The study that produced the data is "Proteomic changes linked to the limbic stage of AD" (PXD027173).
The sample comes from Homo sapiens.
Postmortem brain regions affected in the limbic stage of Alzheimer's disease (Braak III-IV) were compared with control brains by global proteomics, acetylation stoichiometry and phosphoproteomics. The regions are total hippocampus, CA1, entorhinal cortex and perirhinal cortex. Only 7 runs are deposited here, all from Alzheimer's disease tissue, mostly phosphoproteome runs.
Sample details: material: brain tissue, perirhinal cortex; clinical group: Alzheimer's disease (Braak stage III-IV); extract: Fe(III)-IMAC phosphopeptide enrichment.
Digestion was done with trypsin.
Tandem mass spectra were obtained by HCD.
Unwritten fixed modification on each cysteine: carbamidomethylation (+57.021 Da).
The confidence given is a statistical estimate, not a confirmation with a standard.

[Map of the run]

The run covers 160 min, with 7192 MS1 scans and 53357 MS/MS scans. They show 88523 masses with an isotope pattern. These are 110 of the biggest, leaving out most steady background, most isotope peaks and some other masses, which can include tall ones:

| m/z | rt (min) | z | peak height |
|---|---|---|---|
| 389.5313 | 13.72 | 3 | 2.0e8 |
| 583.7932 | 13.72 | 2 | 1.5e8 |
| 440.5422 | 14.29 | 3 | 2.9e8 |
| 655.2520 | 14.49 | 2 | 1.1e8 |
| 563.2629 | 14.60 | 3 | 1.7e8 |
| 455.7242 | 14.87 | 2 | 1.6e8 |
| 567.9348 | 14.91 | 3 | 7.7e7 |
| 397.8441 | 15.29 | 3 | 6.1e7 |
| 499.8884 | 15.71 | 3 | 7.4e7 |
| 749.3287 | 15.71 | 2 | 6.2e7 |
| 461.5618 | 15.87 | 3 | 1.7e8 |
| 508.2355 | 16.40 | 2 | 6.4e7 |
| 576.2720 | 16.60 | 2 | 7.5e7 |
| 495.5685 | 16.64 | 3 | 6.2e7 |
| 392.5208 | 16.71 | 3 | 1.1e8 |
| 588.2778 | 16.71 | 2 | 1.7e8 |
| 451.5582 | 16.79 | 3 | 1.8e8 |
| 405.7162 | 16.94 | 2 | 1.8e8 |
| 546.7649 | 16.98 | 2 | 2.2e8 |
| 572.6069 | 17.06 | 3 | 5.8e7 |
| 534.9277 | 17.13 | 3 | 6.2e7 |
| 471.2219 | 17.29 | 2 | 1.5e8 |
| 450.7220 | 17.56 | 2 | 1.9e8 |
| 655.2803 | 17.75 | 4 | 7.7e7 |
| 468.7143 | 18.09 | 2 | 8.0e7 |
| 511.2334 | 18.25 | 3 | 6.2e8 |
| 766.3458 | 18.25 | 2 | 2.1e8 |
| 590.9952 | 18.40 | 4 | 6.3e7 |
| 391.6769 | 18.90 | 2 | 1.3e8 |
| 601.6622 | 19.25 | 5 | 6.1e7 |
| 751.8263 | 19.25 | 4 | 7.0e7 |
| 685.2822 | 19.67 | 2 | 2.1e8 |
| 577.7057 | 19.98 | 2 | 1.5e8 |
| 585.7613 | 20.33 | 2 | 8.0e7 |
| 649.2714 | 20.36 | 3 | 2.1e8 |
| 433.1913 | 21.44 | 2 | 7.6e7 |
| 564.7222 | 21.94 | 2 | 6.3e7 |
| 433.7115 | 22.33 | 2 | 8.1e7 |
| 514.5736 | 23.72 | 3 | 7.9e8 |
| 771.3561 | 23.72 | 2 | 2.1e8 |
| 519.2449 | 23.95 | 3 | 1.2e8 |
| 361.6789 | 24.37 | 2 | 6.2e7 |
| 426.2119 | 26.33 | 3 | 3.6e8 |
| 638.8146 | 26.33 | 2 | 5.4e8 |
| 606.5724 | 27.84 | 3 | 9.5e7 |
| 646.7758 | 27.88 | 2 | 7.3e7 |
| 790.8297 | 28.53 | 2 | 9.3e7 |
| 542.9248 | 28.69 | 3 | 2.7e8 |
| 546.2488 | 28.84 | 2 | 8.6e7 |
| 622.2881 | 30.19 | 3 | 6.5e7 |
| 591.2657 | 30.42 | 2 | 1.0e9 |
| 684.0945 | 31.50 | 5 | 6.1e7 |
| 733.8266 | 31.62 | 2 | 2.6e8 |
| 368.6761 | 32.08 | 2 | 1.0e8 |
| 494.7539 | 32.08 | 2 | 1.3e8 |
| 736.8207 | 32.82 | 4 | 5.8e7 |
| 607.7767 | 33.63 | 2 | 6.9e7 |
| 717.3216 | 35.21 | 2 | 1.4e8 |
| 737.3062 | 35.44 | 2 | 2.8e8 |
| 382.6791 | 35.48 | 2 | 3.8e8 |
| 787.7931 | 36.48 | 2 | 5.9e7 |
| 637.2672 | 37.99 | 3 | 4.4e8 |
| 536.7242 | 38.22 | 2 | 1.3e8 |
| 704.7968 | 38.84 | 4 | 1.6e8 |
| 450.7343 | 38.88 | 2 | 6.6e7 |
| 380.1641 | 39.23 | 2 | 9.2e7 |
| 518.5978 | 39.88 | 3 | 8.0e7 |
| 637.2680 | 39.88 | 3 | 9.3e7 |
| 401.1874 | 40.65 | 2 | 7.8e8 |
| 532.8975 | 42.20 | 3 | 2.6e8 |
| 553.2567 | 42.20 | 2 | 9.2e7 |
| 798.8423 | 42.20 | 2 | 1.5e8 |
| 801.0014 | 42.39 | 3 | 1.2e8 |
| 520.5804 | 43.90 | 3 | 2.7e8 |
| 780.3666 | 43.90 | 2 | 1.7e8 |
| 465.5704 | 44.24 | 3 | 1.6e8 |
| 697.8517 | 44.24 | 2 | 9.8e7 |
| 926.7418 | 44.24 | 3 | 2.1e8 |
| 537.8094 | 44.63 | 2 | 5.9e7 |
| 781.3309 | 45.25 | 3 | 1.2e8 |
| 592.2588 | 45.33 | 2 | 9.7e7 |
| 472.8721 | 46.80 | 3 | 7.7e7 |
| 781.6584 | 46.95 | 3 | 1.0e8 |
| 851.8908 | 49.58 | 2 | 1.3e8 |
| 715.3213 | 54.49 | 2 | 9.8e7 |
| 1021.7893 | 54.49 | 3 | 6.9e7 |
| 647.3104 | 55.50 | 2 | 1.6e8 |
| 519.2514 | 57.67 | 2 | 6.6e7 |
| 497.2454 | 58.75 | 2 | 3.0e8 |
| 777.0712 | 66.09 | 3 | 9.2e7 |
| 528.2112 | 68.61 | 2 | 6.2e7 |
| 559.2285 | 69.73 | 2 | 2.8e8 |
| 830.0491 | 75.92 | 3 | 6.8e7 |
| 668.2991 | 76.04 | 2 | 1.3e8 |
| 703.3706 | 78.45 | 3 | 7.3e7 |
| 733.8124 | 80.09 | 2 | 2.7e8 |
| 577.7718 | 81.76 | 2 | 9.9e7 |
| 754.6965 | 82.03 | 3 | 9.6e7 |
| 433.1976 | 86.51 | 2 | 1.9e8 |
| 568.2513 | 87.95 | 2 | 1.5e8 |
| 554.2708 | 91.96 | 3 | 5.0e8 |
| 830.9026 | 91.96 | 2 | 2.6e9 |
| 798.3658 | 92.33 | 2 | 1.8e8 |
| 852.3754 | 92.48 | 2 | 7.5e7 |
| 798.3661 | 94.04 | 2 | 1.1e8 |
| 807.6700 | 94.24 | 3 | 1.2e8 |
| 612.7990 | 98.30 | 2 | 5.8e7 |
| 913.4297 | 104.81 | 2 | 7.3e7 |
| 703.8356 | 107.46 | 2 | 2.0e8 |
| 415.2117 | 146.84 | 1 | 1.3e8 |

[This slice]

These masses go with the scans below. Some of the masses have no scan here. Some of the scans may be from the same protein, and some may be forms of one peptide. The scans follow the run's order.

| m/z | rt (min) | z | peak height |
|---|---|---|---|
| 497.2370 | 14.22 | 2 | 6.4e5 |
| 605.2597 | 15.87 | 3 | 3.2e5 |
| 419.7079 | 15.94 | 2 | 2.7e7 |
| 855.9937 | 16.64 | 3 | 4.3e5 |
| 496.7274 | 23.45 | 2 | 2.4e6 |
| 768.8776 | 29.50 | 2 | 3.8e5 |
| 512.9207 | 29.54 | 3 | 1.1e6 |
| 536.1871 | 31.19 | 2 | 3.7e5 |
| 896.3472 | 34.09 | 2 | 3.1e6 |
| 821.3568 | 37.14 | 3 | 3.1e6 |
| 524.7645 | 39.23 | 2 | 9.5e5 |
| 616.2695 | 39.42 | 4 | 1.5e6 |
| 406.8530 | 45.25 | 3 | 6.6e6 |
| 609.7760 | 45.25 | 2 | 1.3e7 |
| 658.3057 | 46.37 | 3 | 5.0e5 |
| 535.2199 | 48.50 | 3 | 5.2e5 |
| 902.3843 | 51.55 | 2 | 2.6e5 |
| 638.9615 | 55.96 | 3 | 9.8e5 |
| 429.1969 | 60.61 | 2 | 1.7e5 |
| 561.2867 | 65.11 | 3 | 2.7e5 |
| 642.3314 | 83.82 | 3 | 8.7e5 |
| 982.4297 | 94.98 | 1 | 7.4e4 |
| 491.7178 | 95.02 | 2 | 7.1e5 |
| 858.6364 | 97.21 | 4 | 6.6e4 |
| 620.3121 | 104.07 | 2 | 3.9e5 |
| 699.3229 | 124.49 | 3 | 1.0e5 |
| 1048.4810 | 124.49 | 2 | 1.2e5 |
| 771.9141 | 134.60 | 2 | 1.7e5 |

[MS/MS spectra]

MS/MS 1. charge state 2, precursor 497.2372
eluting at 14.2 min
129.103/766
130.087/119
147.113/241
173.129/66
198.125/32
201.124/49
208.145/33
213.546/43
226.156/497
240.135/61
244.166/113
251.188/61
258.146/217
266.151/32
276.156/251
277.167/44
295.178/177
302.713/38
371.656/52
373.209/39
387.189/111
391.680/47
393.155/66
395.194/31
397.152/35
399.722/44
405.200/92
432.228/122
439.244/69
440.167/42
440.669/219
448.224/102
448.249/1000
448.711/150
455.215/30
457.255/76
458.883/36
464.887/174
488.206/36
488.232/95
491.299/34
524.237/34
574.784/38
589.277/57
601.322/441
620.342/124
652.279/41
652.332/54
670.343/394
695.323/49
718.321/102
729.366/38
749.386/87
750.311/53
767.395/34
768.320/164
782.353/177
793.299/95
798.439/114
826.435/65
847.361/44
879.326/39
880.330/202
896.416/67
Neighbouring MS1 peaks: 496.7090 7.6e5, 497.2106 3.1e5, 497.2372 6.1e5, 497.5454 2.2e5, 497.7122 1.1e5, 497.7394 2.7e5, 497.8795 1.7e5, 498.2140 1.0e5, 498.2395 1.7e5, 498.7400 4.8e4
Peaks accounted for:
448.249,p-H3PO4++
129.103,y1-H2O
226.156,y2-H2O
147.113,y1
130.087,y1-NH3
244.166,y2
488.232,y4
749.386,b7-H3PO4
652.332,b6-H3PO4
750.311,b6
847.361,b7
373.209,y3
767.395,y7-H3PO4
Top hit: KLPS(ph)DEPK
Probability: 0.75

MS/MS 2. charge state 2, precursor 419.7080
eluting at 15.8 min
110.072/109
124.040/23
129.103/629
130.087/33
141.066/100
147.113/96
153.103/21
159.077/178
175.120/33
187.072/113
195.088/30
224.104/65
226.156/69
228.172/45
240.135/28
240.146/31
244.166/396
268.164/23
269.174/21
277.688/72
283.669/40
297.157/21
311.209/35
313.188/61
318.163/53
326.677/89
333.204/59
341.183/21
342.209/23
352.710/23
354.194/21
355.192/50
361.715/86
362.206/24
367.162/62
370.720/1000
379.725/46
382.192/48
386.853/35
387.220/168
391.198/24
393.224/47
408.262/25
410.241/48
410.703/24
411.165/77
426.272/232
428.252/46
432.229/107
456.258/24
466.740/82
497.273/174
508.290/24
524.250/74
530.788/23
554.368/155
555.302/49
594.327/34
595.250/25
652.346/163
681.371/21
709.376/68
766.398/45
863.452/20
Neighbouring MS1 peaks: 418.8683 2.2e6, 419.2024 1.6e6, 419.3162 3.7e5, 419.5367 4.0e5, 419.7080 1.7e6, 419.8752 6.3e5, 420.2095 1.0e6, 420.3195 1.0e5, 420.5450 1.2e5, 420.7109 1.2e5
Peaks accounted for:
159.077,a2
652.346,y5
187.072,b2
326.677,y5++
524.250,y4
709.376,y6
318.163,y5-NH3++
355.192,y6++
175.120,y1
410.703,p-H2O++
297.157,b3-H2O
Top hit: EGKDSFR
Probability: 0.40
Also possible: EGEGKYR, probability 0.05
The fragments do not clearly separate these candidates.

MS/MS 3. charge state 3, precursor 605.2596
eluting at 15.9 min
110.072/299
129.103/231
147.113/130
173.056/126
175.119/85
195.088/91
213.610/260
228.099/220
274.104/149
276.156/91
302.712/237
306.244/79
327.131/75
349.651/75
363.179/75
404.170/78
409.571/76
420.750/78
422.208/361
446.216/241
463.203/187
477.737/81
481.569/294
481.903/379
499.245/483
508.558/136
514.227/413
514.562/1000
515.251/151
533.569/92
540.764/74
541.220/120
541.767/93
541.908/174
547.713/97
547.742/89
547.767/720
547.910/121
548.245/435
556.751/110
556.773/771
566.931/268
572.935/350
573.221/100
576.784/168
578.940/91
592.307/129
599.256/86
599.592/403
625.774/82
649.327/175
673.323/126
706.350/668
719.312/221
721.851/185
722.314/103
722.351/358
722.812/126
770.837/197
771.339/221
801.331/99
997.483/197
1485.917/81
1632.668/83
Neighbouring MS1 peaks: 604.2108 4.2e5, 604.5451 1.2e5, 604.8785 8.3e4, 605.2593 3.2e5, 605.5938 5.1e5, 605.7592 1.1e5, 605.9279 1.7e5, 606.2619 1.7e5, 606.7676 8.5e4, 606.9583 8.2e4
Peaks accounted for:
706.350,y8
499.245,y11++
514.227,y16+++
422.208,y9++
110.072,H immonium
771.339,b18-H3PO4++
719.312,b8-H3PO4
997.483,y11
770.837,y16++
721.851,y16-H3PO4++
649.327,y7
274.104,b3
592.307,y6
673.323,y15-H3PO4++
722.812,y15++ iso1
173.056,b2
547.910,y17+++
722.314,y15++
599.256,p-H2O+++
175.119,y1
363.179,int. PGHA
540.764,y12-H3PO4++
Top hit: GDTPGHAT(ph)PGHGGATSSAR
Probability: 0.99

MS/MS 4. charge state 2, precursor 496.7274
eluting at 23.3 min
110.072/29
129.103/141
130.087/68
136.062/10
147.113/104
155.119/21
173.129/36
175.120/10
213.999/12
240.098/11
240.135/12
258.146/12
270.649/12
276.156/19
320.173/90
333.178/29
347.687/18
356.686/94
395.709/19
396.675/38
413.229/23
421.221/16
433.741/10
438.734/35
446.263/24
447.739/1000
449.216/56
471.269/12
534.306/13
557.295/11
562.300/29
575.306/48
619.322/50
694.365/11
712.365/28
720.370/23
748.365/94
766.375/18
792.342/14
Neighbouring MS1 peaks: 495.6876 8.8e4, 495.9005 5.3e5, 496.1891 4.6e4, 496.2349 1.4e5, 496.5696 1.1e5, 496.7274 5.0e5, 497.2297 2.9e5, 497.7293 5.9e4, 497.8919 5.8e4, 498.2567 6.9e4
Peaks accounted for:
447.739,p-H3PO4++
129.103,y1-H2O
147.113,y1
748.365,b7-H3PO4
356.686,y6++
320.173,b3-H3PO4
130.087,y1-NH3
449.216,b4-H3PO4
619.322,b6-H3PO4
575.306,y5
562.300,b5-H3PO4
333.178,y3
110.072,H immonium
712.365,y6
446.263,y4
413.229,y7++
276.156,y2
258.146,y2-H2O
557.295,y5-H2O
Top hit: S(ph)LHEIGEK
Probability: 0.99

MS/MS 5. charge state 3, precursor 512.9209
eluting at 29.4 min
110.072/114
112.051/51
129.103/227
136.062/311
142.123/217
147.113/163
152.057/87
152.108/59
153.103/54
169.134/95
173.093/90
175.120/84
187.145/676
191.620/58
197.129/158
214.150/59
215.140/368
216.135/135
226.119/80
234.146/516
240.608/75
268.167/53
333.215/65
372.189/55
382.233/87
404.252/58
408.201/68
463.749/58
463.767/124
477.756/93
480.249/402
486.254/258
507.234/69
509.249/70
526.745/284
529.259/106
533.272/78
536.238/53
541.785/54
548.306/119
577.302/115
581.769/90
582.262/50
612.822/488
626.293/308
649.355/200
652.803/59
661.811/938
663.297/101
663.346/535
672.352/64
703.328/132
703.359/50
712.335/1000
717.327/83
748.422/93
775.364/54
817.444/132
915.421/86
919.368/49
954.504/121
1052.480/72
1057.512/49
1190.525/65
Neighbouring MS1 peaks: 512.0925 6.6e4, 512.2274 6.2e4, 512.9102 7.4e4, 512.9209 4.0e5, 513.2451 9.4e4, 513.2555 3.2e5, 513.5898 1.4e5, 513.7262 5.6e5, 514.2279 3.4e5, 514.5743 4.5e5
Peaks accounted for:
712.335,y14++
661.811,y13++
187.145,a2
663.346,y14-H3PO4++
234.146,y2
612.822,y13-H3PO4++
215.140,b2
626.293,y12++
526.745,y10++
129.103,y1-H2O
649.355,y7
147.113,y1
197.129,b2-H2O
216.135,y2-H2O
817.444,y9-H3PO4
703.328,y14-H2O++
954.504,y10-H3PO4
548.306,y6
577.302,y12-H3PO4++
110.072,H immonium
748.422,y8
477.756,y10-H3PO4++
581.769,y11-H2O++
173.093,int. TA
915.421,y9
1052.480,y10
408.201,int. AAQH
333.215,y3
652.803,y13-H2O++
404.252,y4
372.189,int. TAAQ
541.785,y11-H3PO4++
268.167,b3-H2O
582.262,y11-NH3++
Top hit: ITAAQHS(ph)VTGSAVSK
Probability: 0.99

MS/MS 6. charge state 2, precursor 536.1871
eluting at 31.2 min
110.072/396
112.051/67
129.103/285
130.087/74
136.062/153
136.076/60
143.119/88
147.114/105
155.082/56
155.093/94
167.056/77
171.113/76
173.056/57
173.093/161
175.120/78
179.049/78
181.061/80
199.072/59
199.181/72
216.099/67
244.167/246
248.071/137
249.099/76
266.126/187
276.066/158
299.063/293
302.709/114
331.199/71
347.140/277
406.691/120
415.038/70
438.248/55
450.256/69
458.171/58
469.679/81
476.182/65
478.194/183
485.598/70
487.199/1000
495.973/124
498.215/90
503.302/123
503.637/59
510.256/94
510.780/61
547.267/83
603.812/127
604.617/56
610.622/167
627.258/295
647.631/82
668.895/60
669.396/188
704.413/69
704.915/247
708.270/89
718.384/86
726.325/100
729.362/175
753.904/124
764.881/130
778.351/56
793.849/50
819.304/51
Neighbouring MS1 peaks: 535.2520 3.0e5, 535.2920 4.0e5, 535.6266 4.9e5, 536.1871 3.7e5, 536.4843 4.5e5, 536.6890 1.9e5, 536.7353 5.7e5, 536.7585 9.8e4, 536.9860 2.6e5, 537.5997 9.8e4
Peaks accounted for:
487.199,p-H3PO4++
110.072,H immonium
627.258,b5
347.140,y3-H3PO4
266.126,b2
248.071,y2-H3PO4
726.325,b6
498.215,b4
708.270,y6-H3PO4
179.049,y1
249.099,b2-NH3
476.182,y4-H3PO4
Top hit: HQTMEVS(ph)C
Probability: 0.99

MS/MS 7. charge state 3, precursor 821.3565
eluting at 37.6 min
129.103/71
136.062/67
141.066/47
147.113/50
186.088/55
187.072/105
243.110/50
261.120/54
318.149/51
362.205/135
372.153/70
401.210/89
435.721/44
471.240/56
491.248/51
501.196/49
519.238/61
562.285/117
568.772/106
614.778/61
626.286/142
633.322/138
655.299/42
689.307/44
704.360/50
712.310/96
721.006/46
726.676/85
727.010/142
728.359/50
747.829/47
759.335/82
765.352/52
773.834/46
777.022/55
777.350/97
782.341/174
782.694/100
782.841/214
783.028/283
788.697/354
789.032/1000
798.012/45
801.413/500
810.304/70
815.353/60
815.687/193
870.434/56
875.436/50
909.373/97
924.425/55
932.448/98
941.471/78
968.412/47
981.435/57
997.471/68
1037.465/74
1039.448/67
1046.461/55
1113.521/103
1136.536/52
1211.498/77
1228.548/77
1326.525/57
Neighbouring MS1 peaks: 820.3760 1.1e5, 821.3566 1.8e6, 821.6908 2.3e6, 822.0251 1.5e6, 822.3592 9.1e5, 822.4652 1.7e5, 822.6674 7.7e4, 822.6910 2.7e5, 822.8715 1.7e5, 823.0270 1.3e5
Peaks accounted for:
788.697,p-H3PO4+++
815.687,p-NH3+++
633.322,y5
712.310,y12-H3PO4++
941.471,b9
129.103,y1-H2O
815.353,p-H2O+++
870.434,b8
924.425,b9-NH3
147.113,y1
747.829,y13-H3PO4++
Top hit: ALENELEAAQGNLS(ph)QT(ph)TQEQK
Probability: 0.30

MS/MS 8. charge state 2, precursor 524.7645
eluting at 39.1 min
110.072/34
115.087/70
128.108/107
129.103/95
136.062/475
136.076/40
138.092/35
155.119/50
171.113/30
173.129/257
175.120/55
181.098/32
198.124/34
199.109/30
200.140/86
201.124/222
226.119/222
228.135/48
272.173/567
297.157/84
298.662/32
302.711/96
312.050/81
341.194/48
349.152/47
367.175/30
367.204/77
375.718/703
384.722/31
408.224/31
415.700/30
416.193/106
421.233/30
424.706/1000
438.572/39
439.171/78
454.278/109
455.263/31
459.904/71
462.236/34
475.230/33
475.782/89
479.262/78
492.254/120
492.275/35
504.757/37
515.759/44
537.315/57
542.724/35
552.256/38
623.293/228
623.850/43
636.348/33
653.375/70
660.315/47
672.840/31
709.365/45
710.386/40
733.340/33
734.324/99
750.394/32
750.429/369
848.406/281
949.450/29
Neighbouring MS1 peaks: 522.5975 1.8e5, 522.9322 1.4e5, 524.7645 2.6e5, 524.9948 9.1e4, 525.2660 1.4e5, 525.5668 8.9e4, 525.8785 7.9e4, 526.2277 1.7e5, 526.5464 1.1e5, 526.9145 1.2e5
Peaks accounted for:
424.706,y7++
375.718,y7-H3PO4++
272.173,y2
750.429,y7-H3PO4
848.406,y7
173.129,a2
623.293,y5
201.124,b2
226.119,int. PQ
454.278,y4-H3PO4
416.193,y7-NH3++
734.324,y6-NH3
297.157,int. PQA
479.262,b5-H2O
439.171,y3
653.375,y6-H3PO4
175.120,y1
341.194,y3-H3PO4
515.759,p-H2O++
552.256,y4
198.124,int. PQ-CO
733.340,y6-H2O
475.230,y8++
181.098,int. TP-H2O
408.224,b4-H2O
171.113,int. TP-CO
367.175,y6-H2O++
415.700,y7-H2O++
199.109,int. TP
949.450,y8
Top hit: VTPQAIS(ph)PR
Probability: 0.99

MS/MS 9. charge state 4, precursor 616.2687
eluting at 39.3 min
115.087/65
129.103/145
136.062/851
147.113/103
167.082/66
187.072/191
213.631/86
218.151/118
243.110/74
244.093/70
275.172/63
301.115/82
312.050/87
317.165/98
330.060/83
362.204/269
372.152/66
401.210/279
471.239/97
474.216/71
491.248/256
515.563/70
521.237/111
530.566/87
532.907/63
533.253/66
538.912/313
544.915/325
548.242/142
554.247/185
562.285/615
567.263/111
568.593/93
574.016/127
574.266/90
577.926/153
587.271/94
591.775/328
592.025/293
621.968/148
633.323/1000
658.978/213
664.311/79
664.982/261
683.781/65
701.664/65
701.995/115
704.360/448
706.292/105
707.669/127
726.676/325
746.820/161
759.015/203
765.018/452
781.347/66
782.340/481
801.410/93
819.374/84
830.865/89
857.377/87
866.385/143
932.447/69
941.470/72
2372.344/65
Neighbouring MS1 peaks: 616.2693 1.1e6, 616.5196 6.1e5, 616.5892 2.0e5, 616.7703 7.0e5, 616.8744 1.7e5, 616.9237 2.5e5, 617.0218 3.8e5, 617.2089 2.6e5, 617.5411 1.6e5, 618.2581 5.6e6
Peaks accounted for: none
Top hit: unidentified

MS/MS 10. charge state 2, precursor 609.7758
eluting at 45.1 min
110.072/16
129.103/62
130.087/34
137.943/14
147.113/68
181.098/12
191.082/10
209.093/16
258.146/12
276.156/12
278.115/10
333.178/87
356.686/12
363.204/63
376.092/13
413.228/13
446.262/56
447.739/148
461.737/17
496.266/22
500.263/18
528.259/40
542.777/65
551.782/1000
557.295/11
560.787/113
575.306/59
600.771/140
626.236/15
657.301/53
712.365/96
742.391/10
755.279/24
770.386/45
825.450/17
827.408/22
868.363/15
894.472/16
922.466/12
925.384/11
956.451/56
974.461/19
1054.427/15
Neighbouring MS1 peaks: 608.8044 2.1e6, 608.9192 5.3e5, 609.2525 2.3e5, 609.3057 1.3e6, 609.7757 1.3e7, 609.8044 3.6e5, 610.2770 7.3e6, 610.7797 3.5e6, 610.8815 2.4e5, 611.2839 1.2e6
Relative to scan 4, this peptide measures about 226.10 Da heavier. Recurring here: that scan's y1, y2, y3, y4, y5, y6, y6++ and y7++.
Peaks accounted for:
447.739,y8-H3PO4++
600.771,p-H2O++
560.787,p-H3PO4++
712.365,y6
333.178,y3
147.113,y1
129.103,y1-H2O
575.306,y5
446.262,y4
130.087,y1-NH3
755.279,b6-H2O
496.266,y9-H3PO4++
974.461,b9-H3PO4
825.450,y7
894.472,y8-H3PO4
209.093,b2-H2O
110.072,H immonium
868.363,b7-H2O
626.236,b5-H2O
1054.427,b9-H2O
413.228,y7++
376.092,b3-H2O
258.146,y2-H2O
276.156,y2
356.686,y6++
925.384,b8-H2O
557.295,y5-H2O
Top hit: EPS(ph)LHEIGEK
Probability: 0.99

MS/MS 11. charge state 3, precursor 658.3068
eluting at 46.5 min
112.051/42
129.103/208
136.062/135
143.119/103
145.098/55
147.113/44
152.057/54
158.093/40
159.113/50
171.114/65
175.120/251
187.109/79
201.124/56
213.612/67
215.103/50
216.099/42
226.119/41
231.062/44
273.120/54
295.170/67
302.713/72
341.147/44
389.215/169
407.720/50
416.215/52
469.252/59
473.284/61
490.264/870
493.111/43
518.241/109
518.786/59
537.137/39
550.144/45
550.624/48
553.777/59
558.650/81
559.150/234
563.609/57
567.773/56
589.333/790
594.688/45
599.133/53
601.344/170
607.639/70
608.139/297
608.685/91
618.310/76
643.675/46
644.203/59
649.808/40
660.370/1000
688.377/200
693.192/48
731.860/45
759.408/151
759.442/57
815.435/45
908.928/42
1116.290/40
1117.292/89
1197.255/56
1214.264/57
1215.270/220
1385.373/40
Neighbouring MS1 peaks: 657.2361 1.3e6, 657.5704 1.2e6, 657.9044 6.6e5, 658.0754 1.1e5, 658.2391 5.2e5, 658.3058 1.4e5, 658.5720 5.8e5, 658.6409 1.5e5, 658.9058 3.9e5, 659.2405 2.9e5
Peaks accounted for:
175.120,y1
688.377,y7
601.344,y6
759.408,y8
473.284,y4
158.093,y1-NH3
Top hit: S(ph)AKSEESLSSQASGAGLQR
Probability: 0.25
Also possible: SAKSEES(ph)LSSQASGAGLQR, probability 0.20; SAKSEESLS(ph)SQASGAGLQR, probability 0.15; SAKS(ph)EESLSSQASGAGLQR, probability 0.15
Too few site-determining ions to place the modification firmly.

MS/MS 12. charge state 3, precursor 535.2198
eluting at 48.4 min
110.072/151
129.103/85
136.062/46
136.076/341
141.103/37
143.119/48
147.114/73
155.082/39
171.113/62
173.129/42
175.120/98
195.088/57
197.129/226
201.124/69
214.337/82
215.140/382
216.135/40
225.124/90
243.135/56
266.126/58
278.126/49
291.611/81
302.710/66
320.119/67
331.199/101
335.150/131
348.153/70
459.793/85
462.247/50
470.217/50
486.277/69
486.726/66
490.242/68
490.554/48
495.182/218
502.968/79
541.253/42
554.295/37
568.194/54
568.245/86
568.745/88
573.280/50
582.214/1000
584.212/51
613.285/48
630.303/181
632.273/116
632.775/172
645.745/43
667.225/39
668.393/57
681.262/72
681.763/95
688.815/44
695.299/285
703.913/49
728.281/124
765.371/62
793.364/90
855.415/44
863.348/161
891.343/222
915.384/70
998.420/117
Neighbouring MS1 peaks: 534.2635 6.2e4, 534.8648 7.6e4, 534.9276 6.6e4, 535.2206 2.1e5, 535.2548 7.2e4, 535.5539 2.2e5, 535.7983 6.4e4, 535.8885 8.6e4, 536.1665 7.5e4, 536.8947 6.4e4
Peaks accounted for:
582.214,y4
215.140,a2
136.076,Y immonium
695.299,y5
891.343,b8-H2O
495.182,y3
632.775,y11-H3PO4++ iso1
110.072,H immonium
335.150,y2
728.281,b7-H2O
998.420,y8-H3PO4
632.273,y11-H3PO4++
175.120,y1
681.763,y11++ iso1
225.124,b2-H2O
568.745,y9-H3PO4++ iso1
568.245,y9-H3PO4++
291.611,y4++
681.262,y11++
915.384,y7
348.153,y5++
201.124,int. LS
490.242,b5-H2O
266.126,int. AGH
195.088,int. GH
243.135,b2
688.815,y12-H3PO4++
645.745,y10++
173.129,int. LS-CO
Top hit: ELAGHT(ph)GYLSCCR
Probability: 0.99

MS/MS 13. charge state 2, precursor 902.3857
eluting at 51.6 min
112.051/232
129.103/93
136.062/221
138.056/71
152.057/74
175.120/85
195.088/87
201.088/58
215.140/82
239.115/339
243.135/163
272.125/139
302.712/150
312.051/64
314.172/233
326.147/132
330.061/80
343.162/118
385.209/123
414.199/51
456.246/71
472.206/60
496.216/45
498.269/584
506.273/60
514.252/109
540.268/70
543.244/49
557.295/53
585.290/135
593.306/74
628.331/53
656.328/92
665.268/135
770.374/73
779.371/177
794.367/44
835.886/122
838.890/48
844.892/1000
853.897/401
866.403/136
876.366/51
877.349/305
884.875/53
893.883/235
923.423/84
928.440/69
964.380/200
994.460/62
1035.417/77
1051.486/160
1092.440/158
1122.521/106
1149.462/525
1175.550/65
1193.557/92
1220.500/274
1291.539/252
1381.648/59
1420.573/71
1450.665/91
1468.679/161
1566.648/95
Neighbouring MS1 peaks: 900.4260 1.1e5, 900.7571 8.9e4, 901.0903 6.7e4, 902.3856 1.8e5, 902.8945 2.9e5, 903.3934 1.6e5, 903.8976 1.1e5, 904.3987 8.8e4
Peaks accounted for:
239.115,b2
779.371,y7
866.403,y8
326.147,b3
175.120,y1
923.423,y9
593.306,y5
506.273,y4
496.216,b5-H2O
Top hit: THSTSSS(ph)LGSGESPFSR
Probability: 0.30
Also possible: THSTS(ph)SSLGSGESPFSR, probability 0.25; THSTSS(ph)SLGSGESPFSR, probability 0.15; THST(ph)SSSLGSGESPFSR, probability 0.15
Too few site-determining ions to place the modification firmly.

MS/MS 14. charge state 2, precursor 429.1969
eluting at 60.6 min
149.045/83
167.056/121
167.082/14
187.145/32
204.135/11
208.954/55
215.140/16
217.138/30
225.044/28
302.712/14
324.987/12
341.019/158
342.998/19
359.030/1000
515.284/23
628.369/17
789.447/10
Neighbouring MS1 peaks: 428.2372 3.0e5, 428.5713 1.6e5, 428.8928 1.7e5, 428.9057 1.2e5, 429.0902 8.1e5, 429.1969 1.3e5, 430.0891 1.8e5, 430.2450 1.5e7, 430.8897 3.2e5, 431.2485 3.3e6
Peaks accounted for:
217.138,a2
515.284,y5-H3PO4
628.369,y6-H3PO4
204.135,y2
Top hit: MIT(ph)IDGK
Probability: 0.90

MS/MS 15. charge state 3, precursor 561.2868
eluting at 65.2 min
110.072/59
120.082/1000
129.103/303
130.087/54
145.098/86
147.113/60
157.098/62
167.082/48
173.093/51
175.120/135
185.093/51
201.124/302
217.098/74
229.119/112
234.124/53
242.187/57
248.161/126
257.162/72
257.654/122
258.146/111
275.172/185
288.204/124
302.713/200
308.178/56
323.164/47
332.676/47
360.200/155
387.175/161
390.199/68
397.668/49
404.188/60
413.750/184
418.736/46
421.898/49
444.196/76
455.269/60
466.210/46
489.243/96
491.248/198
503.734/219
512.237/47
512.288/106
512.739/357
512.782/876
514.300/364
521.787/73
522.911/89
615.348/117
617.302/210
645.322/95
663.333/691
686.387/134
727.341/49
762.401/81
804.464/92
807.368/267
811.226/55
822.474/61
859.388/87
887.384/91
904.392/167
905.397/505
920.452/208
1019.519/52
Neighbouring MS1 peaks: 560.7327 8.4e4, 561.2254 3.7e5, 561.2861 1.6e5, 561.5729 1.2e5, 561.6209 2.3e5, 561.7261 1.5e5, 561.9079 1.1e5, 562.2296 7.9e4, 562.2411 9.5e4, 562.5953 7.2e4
Peaks accounted for:
663.333,y6
129.103,y1-H2O
807.368,b7
920.452,b8
491.248,y4
275.172,y2
258.146,y2-NH3
645.322,y6-H2O
762.401,y7
257.162,y2-H2O
390.199,y3
822.474,b8-H3PO4
404.188,b7++
147.113,y1
242.187,b2
130.087,y1-NH3
1019.519,b9
323.164,y6-H2O++
Top hit: LKSS(ph)PVDLVTATDQK
Probability: 0.75
Also possible: LKS(ph)SPVDLVTATDQK, probability 0.25
Too few site-determining ions to place the modification firmly.

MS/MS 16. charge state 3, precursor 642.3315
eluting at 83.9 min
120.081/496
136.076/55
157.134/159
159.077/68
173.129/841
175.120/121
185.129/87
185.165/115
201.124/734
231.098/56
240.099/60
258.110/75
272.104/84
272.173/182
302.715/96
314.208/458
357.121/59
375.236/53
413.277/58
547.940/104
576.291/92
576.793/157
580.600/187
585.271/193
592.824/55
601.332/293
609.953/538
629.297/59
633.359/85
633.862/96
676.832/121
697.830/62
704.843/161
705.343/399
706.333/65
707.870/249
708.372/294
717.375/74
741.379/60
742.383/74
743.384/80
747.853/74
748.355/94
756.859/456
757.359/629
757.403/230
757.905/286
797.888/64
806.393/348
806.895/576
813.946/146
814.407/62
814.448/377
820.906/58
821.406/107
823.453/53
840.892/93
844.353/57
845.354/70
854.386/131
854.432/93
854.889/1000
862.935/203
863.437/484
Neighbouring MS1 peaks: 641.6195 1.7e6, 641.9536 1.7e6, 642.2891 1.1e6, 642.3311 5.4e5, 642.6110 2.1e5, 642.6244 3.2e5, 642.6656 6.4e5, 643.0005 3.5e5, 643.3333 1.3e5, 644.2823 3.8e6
Peaks accounted for:
173.129,a2
201.124,b2
757.359,y13++ iso1
806.895,y14++ iso1
314.208,b3
756.859,y13++
806.393,y14++
708.372,y13-H3PO4++ iso1
601.332,y5
757.905,y14-H3PO4++ iso1
707.870,y13-H3PO4++
757.403,y14-H3PO4++
862.935,y15++
585.271,y10++
813.946,y15-H3PO4++
175.120,y1
748.355,y13-H2O++ iso1
747.853,y13-H2O++
706.333,y12++
413.277,b4
592.824,y11-H3PO4++
375.236,y3
Top hit: SLLVTELGSSRT(ph)PETVR
Probability: 0.60
Also possible: SLLVTELGSS(ph)RTPETVR, probability 0.20; SLLVTELGS(ph)SRTPETVR, probability 0.15
Too few site-determining ions to place the modification firmly.

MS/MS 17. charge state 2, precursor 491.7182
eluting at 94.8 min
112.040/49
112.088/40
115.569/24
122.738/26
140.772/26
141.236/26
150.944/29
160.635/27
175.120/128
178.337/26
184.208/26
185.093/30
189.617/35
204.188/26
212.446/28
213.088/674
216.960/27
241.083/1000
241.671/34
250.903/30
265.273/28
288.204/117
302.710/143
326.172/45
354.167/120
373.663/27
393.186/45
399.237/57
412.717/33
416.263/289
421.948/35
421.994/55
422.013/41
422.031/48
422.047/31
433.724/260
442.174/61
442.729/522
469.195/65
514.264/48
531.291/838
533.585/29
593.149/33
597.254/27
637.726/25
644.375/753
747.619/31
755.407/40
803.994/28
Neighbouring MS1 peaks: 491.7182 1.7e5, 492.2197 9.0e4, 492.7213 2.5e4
Peaks accounted for:
241.083,b2-H3PO4
531.291,y4
644.375,y5
442.729,p-H3PO4++
416.263,y3
175.120,y1
354.167,b3-H3PO4
288.204,y2
469.195,b4-H3PO4
399.237,y3-NH3
514.264,y4-NH3
112.088,R-NH3 immonium
755.407,y6-H2O
597.254,b5-H3PO4
Top hit: (ac)-S(ph)ELDQLR
Probability: 0.99

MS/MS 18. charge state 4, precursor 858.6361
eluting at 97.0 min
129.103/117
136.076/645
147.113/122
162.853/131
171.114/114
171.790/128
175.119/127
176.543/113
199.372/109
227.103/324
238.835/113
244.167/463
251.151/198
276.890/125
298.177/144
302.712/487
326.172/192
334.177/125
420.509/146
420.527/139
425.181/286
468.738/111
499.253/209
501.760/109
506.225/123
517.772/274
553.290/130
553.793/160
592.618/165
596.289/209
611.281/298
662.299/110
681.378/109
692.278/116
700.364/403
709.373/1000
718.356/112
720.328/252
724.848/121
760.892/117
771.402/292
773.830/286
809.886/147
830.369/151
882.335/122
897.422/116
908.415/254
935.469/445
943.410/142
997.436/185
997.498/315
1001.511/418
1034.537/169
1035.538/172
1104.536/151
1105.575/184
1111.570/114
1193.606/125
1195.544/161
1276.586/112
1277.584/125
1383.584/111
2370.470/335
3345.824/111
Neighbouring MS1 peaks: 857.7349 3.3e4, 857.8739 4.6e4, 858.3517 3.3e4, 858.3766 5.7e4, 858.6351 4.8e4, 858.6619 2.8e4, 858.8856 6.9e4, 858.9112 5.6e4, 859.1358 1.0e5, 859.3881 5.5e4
Peaks accounted for:
709.373,b6
244.167,y2
935.469,b8
700.364,y7
997.498,y10
771.402,y8
517.772,b9++
596.289,b5
499.253,y10++
251.151,b2
326.172,int. PEV
1105.575,b10
1035.538,b9 iso1
1034.537,b9
553.793,b10++ iso1
553.290,b10++
147.113,y1
129.103,y1-H2O
681.378,a6
Top hit: HLDMVLPEVASSCGPSTS(ph)PSNTSPEAGPSSQPK
Probability: 0.35
Also possible: HLDMVLPEVASSCGPSTSPSNTS(ph)PEAGPSSQPK, probability 0.15; HLDMVLPEVASSCGPS(ph)TSPSNTSPEAGPSSQPK, probability 0.10; HLDMVLPEVASS(ph)CGPSTSPSNTSPEAGPSSQPK, probability 0.05
Too few site-determining ions to place the modification firmly.

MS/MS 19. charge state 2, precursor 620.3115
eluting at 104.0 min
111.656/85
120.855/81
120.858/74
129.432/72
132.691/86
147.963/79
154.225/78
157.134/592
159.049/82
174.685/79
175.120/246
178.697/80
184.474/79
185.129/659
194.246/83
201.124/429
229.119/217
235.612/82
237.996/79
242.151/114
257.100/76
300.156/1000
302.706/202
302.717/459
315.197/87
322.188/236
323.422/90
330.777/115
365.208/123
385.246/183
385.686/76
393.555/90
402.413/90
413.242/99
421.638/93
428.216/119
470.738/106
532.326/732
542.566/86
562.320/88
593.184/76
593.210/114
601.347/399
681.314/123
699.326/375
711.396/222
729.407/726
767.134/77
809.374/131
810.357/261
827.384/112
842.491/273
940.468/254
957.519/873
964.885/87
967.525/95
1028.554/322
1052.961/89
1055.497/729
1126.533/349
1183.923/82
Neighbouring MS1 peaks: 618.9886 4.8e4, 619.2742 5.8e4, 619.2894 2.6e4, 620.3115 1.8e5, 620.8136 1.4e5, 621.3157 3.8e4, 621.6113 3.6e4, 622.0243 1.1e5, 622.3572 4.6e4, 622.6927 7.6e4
Peaks accounted for:
300.156,b3
957.519,y8-H3PO4
532.326,y4
1055.497,y8
729.407,y6-H3PO4
185.129,b2
157.134,a2
201.124,int. DL-CO
601.347,y5-H3PO4
699.326,y5
1126.533,y9
1028.554,y9-H3PO4
842.491,y7-H3PO4
810.357,y6-NH3
940.468,y7
175.120,y1
322.188,y2
229.119,int. DL
385.246,a4
809.374,y6-H2O
681.314,y5-H2O
365.208,y6-H3PO4++
428.216,int. ADLQ
242.151,int. LQ
827.384,y6
470.738,y7++
413.242,b4
967.525,b9-H3PO4
Top hit: IADLQS(ph)PLFR
Probability: 0.99

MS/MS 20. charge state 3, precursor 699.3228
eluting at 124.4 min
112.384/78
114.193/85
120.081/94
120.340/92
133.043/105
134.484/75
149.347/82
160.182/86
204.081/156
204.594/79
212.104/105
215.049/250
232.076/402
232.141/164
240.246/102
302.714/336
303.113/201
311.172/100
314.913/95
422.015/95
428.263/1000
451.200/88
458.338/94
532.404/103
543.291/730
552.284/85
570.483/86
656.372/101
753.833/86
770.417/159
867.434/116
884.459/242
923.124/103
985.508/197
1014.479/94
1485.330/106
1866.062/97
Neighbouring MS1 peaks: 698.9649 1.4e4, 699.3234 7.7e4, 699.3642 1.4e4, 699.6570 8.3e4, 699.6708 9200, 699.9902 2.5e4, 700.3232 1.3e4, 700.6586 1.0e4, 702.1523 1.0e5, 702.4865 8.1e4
Peaks accounted for:
428.263,y4
543.291,y5
232.076,b2
884.459,y8
303.113,b3
985.508,y9
232.141,y2
770.417,y7
204.081,a2
867.434,y8-NH3
133.043,C(cam) immonium
656.372,y6
Top hit: ACADATLS(ph)QITNNIDPVGR
Probability: 0.60
Also possible: ACADAT(ph)LSQITNNIDPVGR, probability 0.35
Too few site-determining ions to place the modification firmly.

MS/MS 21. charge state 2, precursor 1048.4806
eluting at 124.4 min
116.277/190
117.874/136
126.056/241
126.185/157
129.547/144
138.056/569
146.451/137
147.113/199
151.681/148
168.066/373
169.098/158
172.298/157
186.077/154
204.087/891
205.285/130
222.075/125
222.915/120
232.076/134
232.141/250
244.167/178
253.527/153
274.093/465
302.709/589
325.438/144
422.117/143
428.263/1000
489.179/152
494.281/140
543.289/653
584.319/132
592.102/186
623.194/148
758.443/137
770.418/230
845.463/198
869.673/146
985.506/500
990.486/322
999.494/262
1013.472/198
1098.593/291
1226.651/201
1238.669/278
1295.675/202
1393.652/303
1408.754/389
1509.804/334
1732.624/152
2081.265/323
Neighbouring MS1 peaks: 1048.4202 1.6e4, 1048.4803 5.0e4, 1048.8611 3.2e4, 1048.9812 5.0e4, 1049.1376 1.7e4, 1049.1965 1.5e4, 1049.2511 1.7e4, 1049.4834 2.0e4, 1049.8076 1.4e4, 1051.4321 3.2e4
Peaks accounted for:
428.263,y4
543.289,y5
985.506,y9
1408.754,y13-H3PO4
1509.804,y14-H3PO4
1393.652,y12
1098.593,y10
999.494,p-H3PO4++
232.141,y2
770.418,y7
1295.675,y12-H3PO4
1226.651,y11
1013.472,b10-H3PO4
489.179,b5
232.076,b2
Top hit: ACADATLS(ph)QITNNIDPVGR
Probability: 0.99

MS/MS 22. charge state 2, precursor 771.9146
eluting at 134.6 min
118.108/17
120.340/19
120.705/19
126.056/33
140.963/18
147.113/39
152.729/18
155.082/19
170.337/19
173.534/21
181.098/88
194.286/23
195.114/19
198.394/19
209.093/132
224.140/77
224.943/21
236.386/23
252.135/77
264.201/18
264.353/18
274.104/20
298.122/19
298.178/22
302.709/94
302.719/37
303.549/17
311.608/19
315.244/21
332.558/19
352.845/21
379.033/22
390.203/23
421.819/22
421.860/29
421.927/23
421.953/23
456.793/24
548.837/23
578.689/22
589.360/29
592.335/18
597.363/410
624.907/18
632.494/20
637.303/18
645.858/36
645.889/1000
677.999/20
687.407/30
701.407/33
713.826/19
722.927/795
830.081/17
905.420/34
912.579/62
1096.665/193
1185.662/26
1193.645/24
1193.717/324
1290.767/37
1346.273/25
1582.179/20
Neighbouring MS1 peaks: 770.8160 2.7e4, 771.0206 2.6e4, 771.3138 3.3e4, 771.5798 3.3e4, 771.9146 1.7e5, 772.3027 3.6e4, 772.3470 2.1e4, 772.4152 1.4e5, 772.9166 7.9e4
Peaks accounted for:
645.889,y12++
722.927,p-H3PO4++
597.363,y11++
1193.717,y11
1096.665,y10
252.135,b3-H3PO4
912.579,y8
147.113,y1
1290.767,y12
687.407,y13-H3PO4++
589.360,y5
1185.662,b12-H3PO4
456.793,y8++
548.837,y10++
298.178,int. SPL
195.114,int. PP
155.082,b2-H3PO4
Top hit: AT(ph)PPPSPLLSELLK
Probability: 0.99

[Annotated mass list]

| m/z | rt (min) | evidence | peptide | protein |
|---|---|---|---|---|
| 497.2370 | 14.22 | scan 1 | KLPS(ph)DEPK (uncertain) | SACS, if the peptide is right |
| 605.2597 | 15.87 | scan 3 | GDTPGHAT(ph)PGHGGATSSAR | SF3B1 |
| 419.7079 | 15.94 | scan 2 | EGKDSFR (only a guess) | SACS, if the peptide is right |
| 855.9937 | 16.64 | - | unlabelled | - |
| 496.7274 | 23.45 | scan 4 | S(ph)LHEIGEK | FGF12 |
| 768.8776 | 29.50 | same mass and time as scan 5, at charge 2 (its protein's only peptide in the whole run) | ITAAQHS(ph)VTGSAVSK | PICALM (rests on one peptide) |
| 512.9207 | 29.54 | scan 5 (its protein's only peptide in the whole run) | ITAAQHS(ph)VTGSAVSK | PICALM (rests on one peptide) |
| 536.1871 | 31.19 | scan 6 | HQTMEVS(ph)C | NDRG3 |
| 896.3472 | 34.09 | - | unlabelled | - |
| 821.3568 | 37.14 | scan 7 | ALENELEAAQGNLS(ph)QT(ph)TQEQK (only a guess) | CGNL1, if the peptide is right |
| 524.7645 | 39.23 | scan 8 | VTPQAIS(ph)PR | ARHGAP33 |
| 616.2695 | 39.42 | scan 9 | unlabelled | - |
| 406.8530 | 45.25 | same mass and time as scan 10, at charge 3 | EPS(ph)LHEIGEK | FGF12 |
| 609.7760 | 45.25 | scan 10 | EPS(ph)LHEIGEK | FGF12 |
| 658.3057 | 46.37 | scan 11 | S(ph)AKSEESLSSQASGAGLQR (only a guess) | ARHGAP33, if the peptide is right |
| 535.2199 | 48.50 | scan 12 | ELAGHT(ph)GYLSCCR | GNB1 |
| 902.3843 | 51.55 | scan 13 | THSTSSS(ph)LGSGESPFSR (site uncertain) | NDRG3 |
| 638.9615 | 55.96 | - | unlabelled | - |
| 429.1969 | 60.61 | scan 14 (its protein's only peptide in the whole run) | MIT(ph)IDGK | RAB2A (rests on one peptide) |
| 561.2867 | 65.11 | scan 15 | LKSS(ph)PVDLVTATDQK (site uncertain) | IMPA1 |
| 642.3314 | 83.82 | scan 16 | SLLVTELGSSRT(ph)PETVR (site uncertain) | IMPA1 |
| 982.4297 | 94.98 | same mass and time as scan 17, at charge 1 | (ac)-S(ph)ELDQLR | GNB1 |
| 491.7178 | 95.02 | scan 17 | (ac)-S(ph)ELDQLR | GNB1 |
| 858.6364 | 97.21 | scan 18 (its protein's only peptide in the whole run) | HLDMVLPEVASSCGPSTS(ph)PSNTSPEAGPSSQPK (only a guess) | IP6K1, if the peptide is right (rests on one peptide) |
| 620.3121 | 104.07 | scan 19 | IADLQS(ph)PLFR | SACS |
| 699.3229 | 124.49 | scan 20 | ACADATLS(ph)QITNNIDPVGR (site uncertain) | GNB1 |
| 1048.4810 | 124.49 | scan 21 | ACADATLS(ph)QITNNIDPVGR | GNB1 |
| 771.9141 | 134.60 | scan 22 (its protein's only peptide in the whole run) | AT(ph)PPPSPLLSELLK | BRD8 (or a close relative) (rests on one peptide) |

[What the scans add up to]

- Scans 4 and 10: 2 peptides of Fibroblast growth factor 12 (FGF12, P61328). These scans cover residues 210-219 of its 243 residues.
- Scans 6 and 13: 2 peptides of Protein NDRG3 (NDRG3, Q9UGV2). These scans cover residues 329-345 and 368-375 of its 375 residues.
- Scans 12, 17, 20 and 21: 3 peptides of Guanine nucleotide-binding protein G(I)/G(S)/G(T) subunit beta-1 (GNB1, P62873). These scans cover residues 2-8, 24-42 and 138-150 of its 340 residues.
- Scans 15 and 16: 2 peptides of Inositol monophosphatase 1 (IMPA1, P29218). These scans cover residues 35-49 and 157-173 of its 277 residues.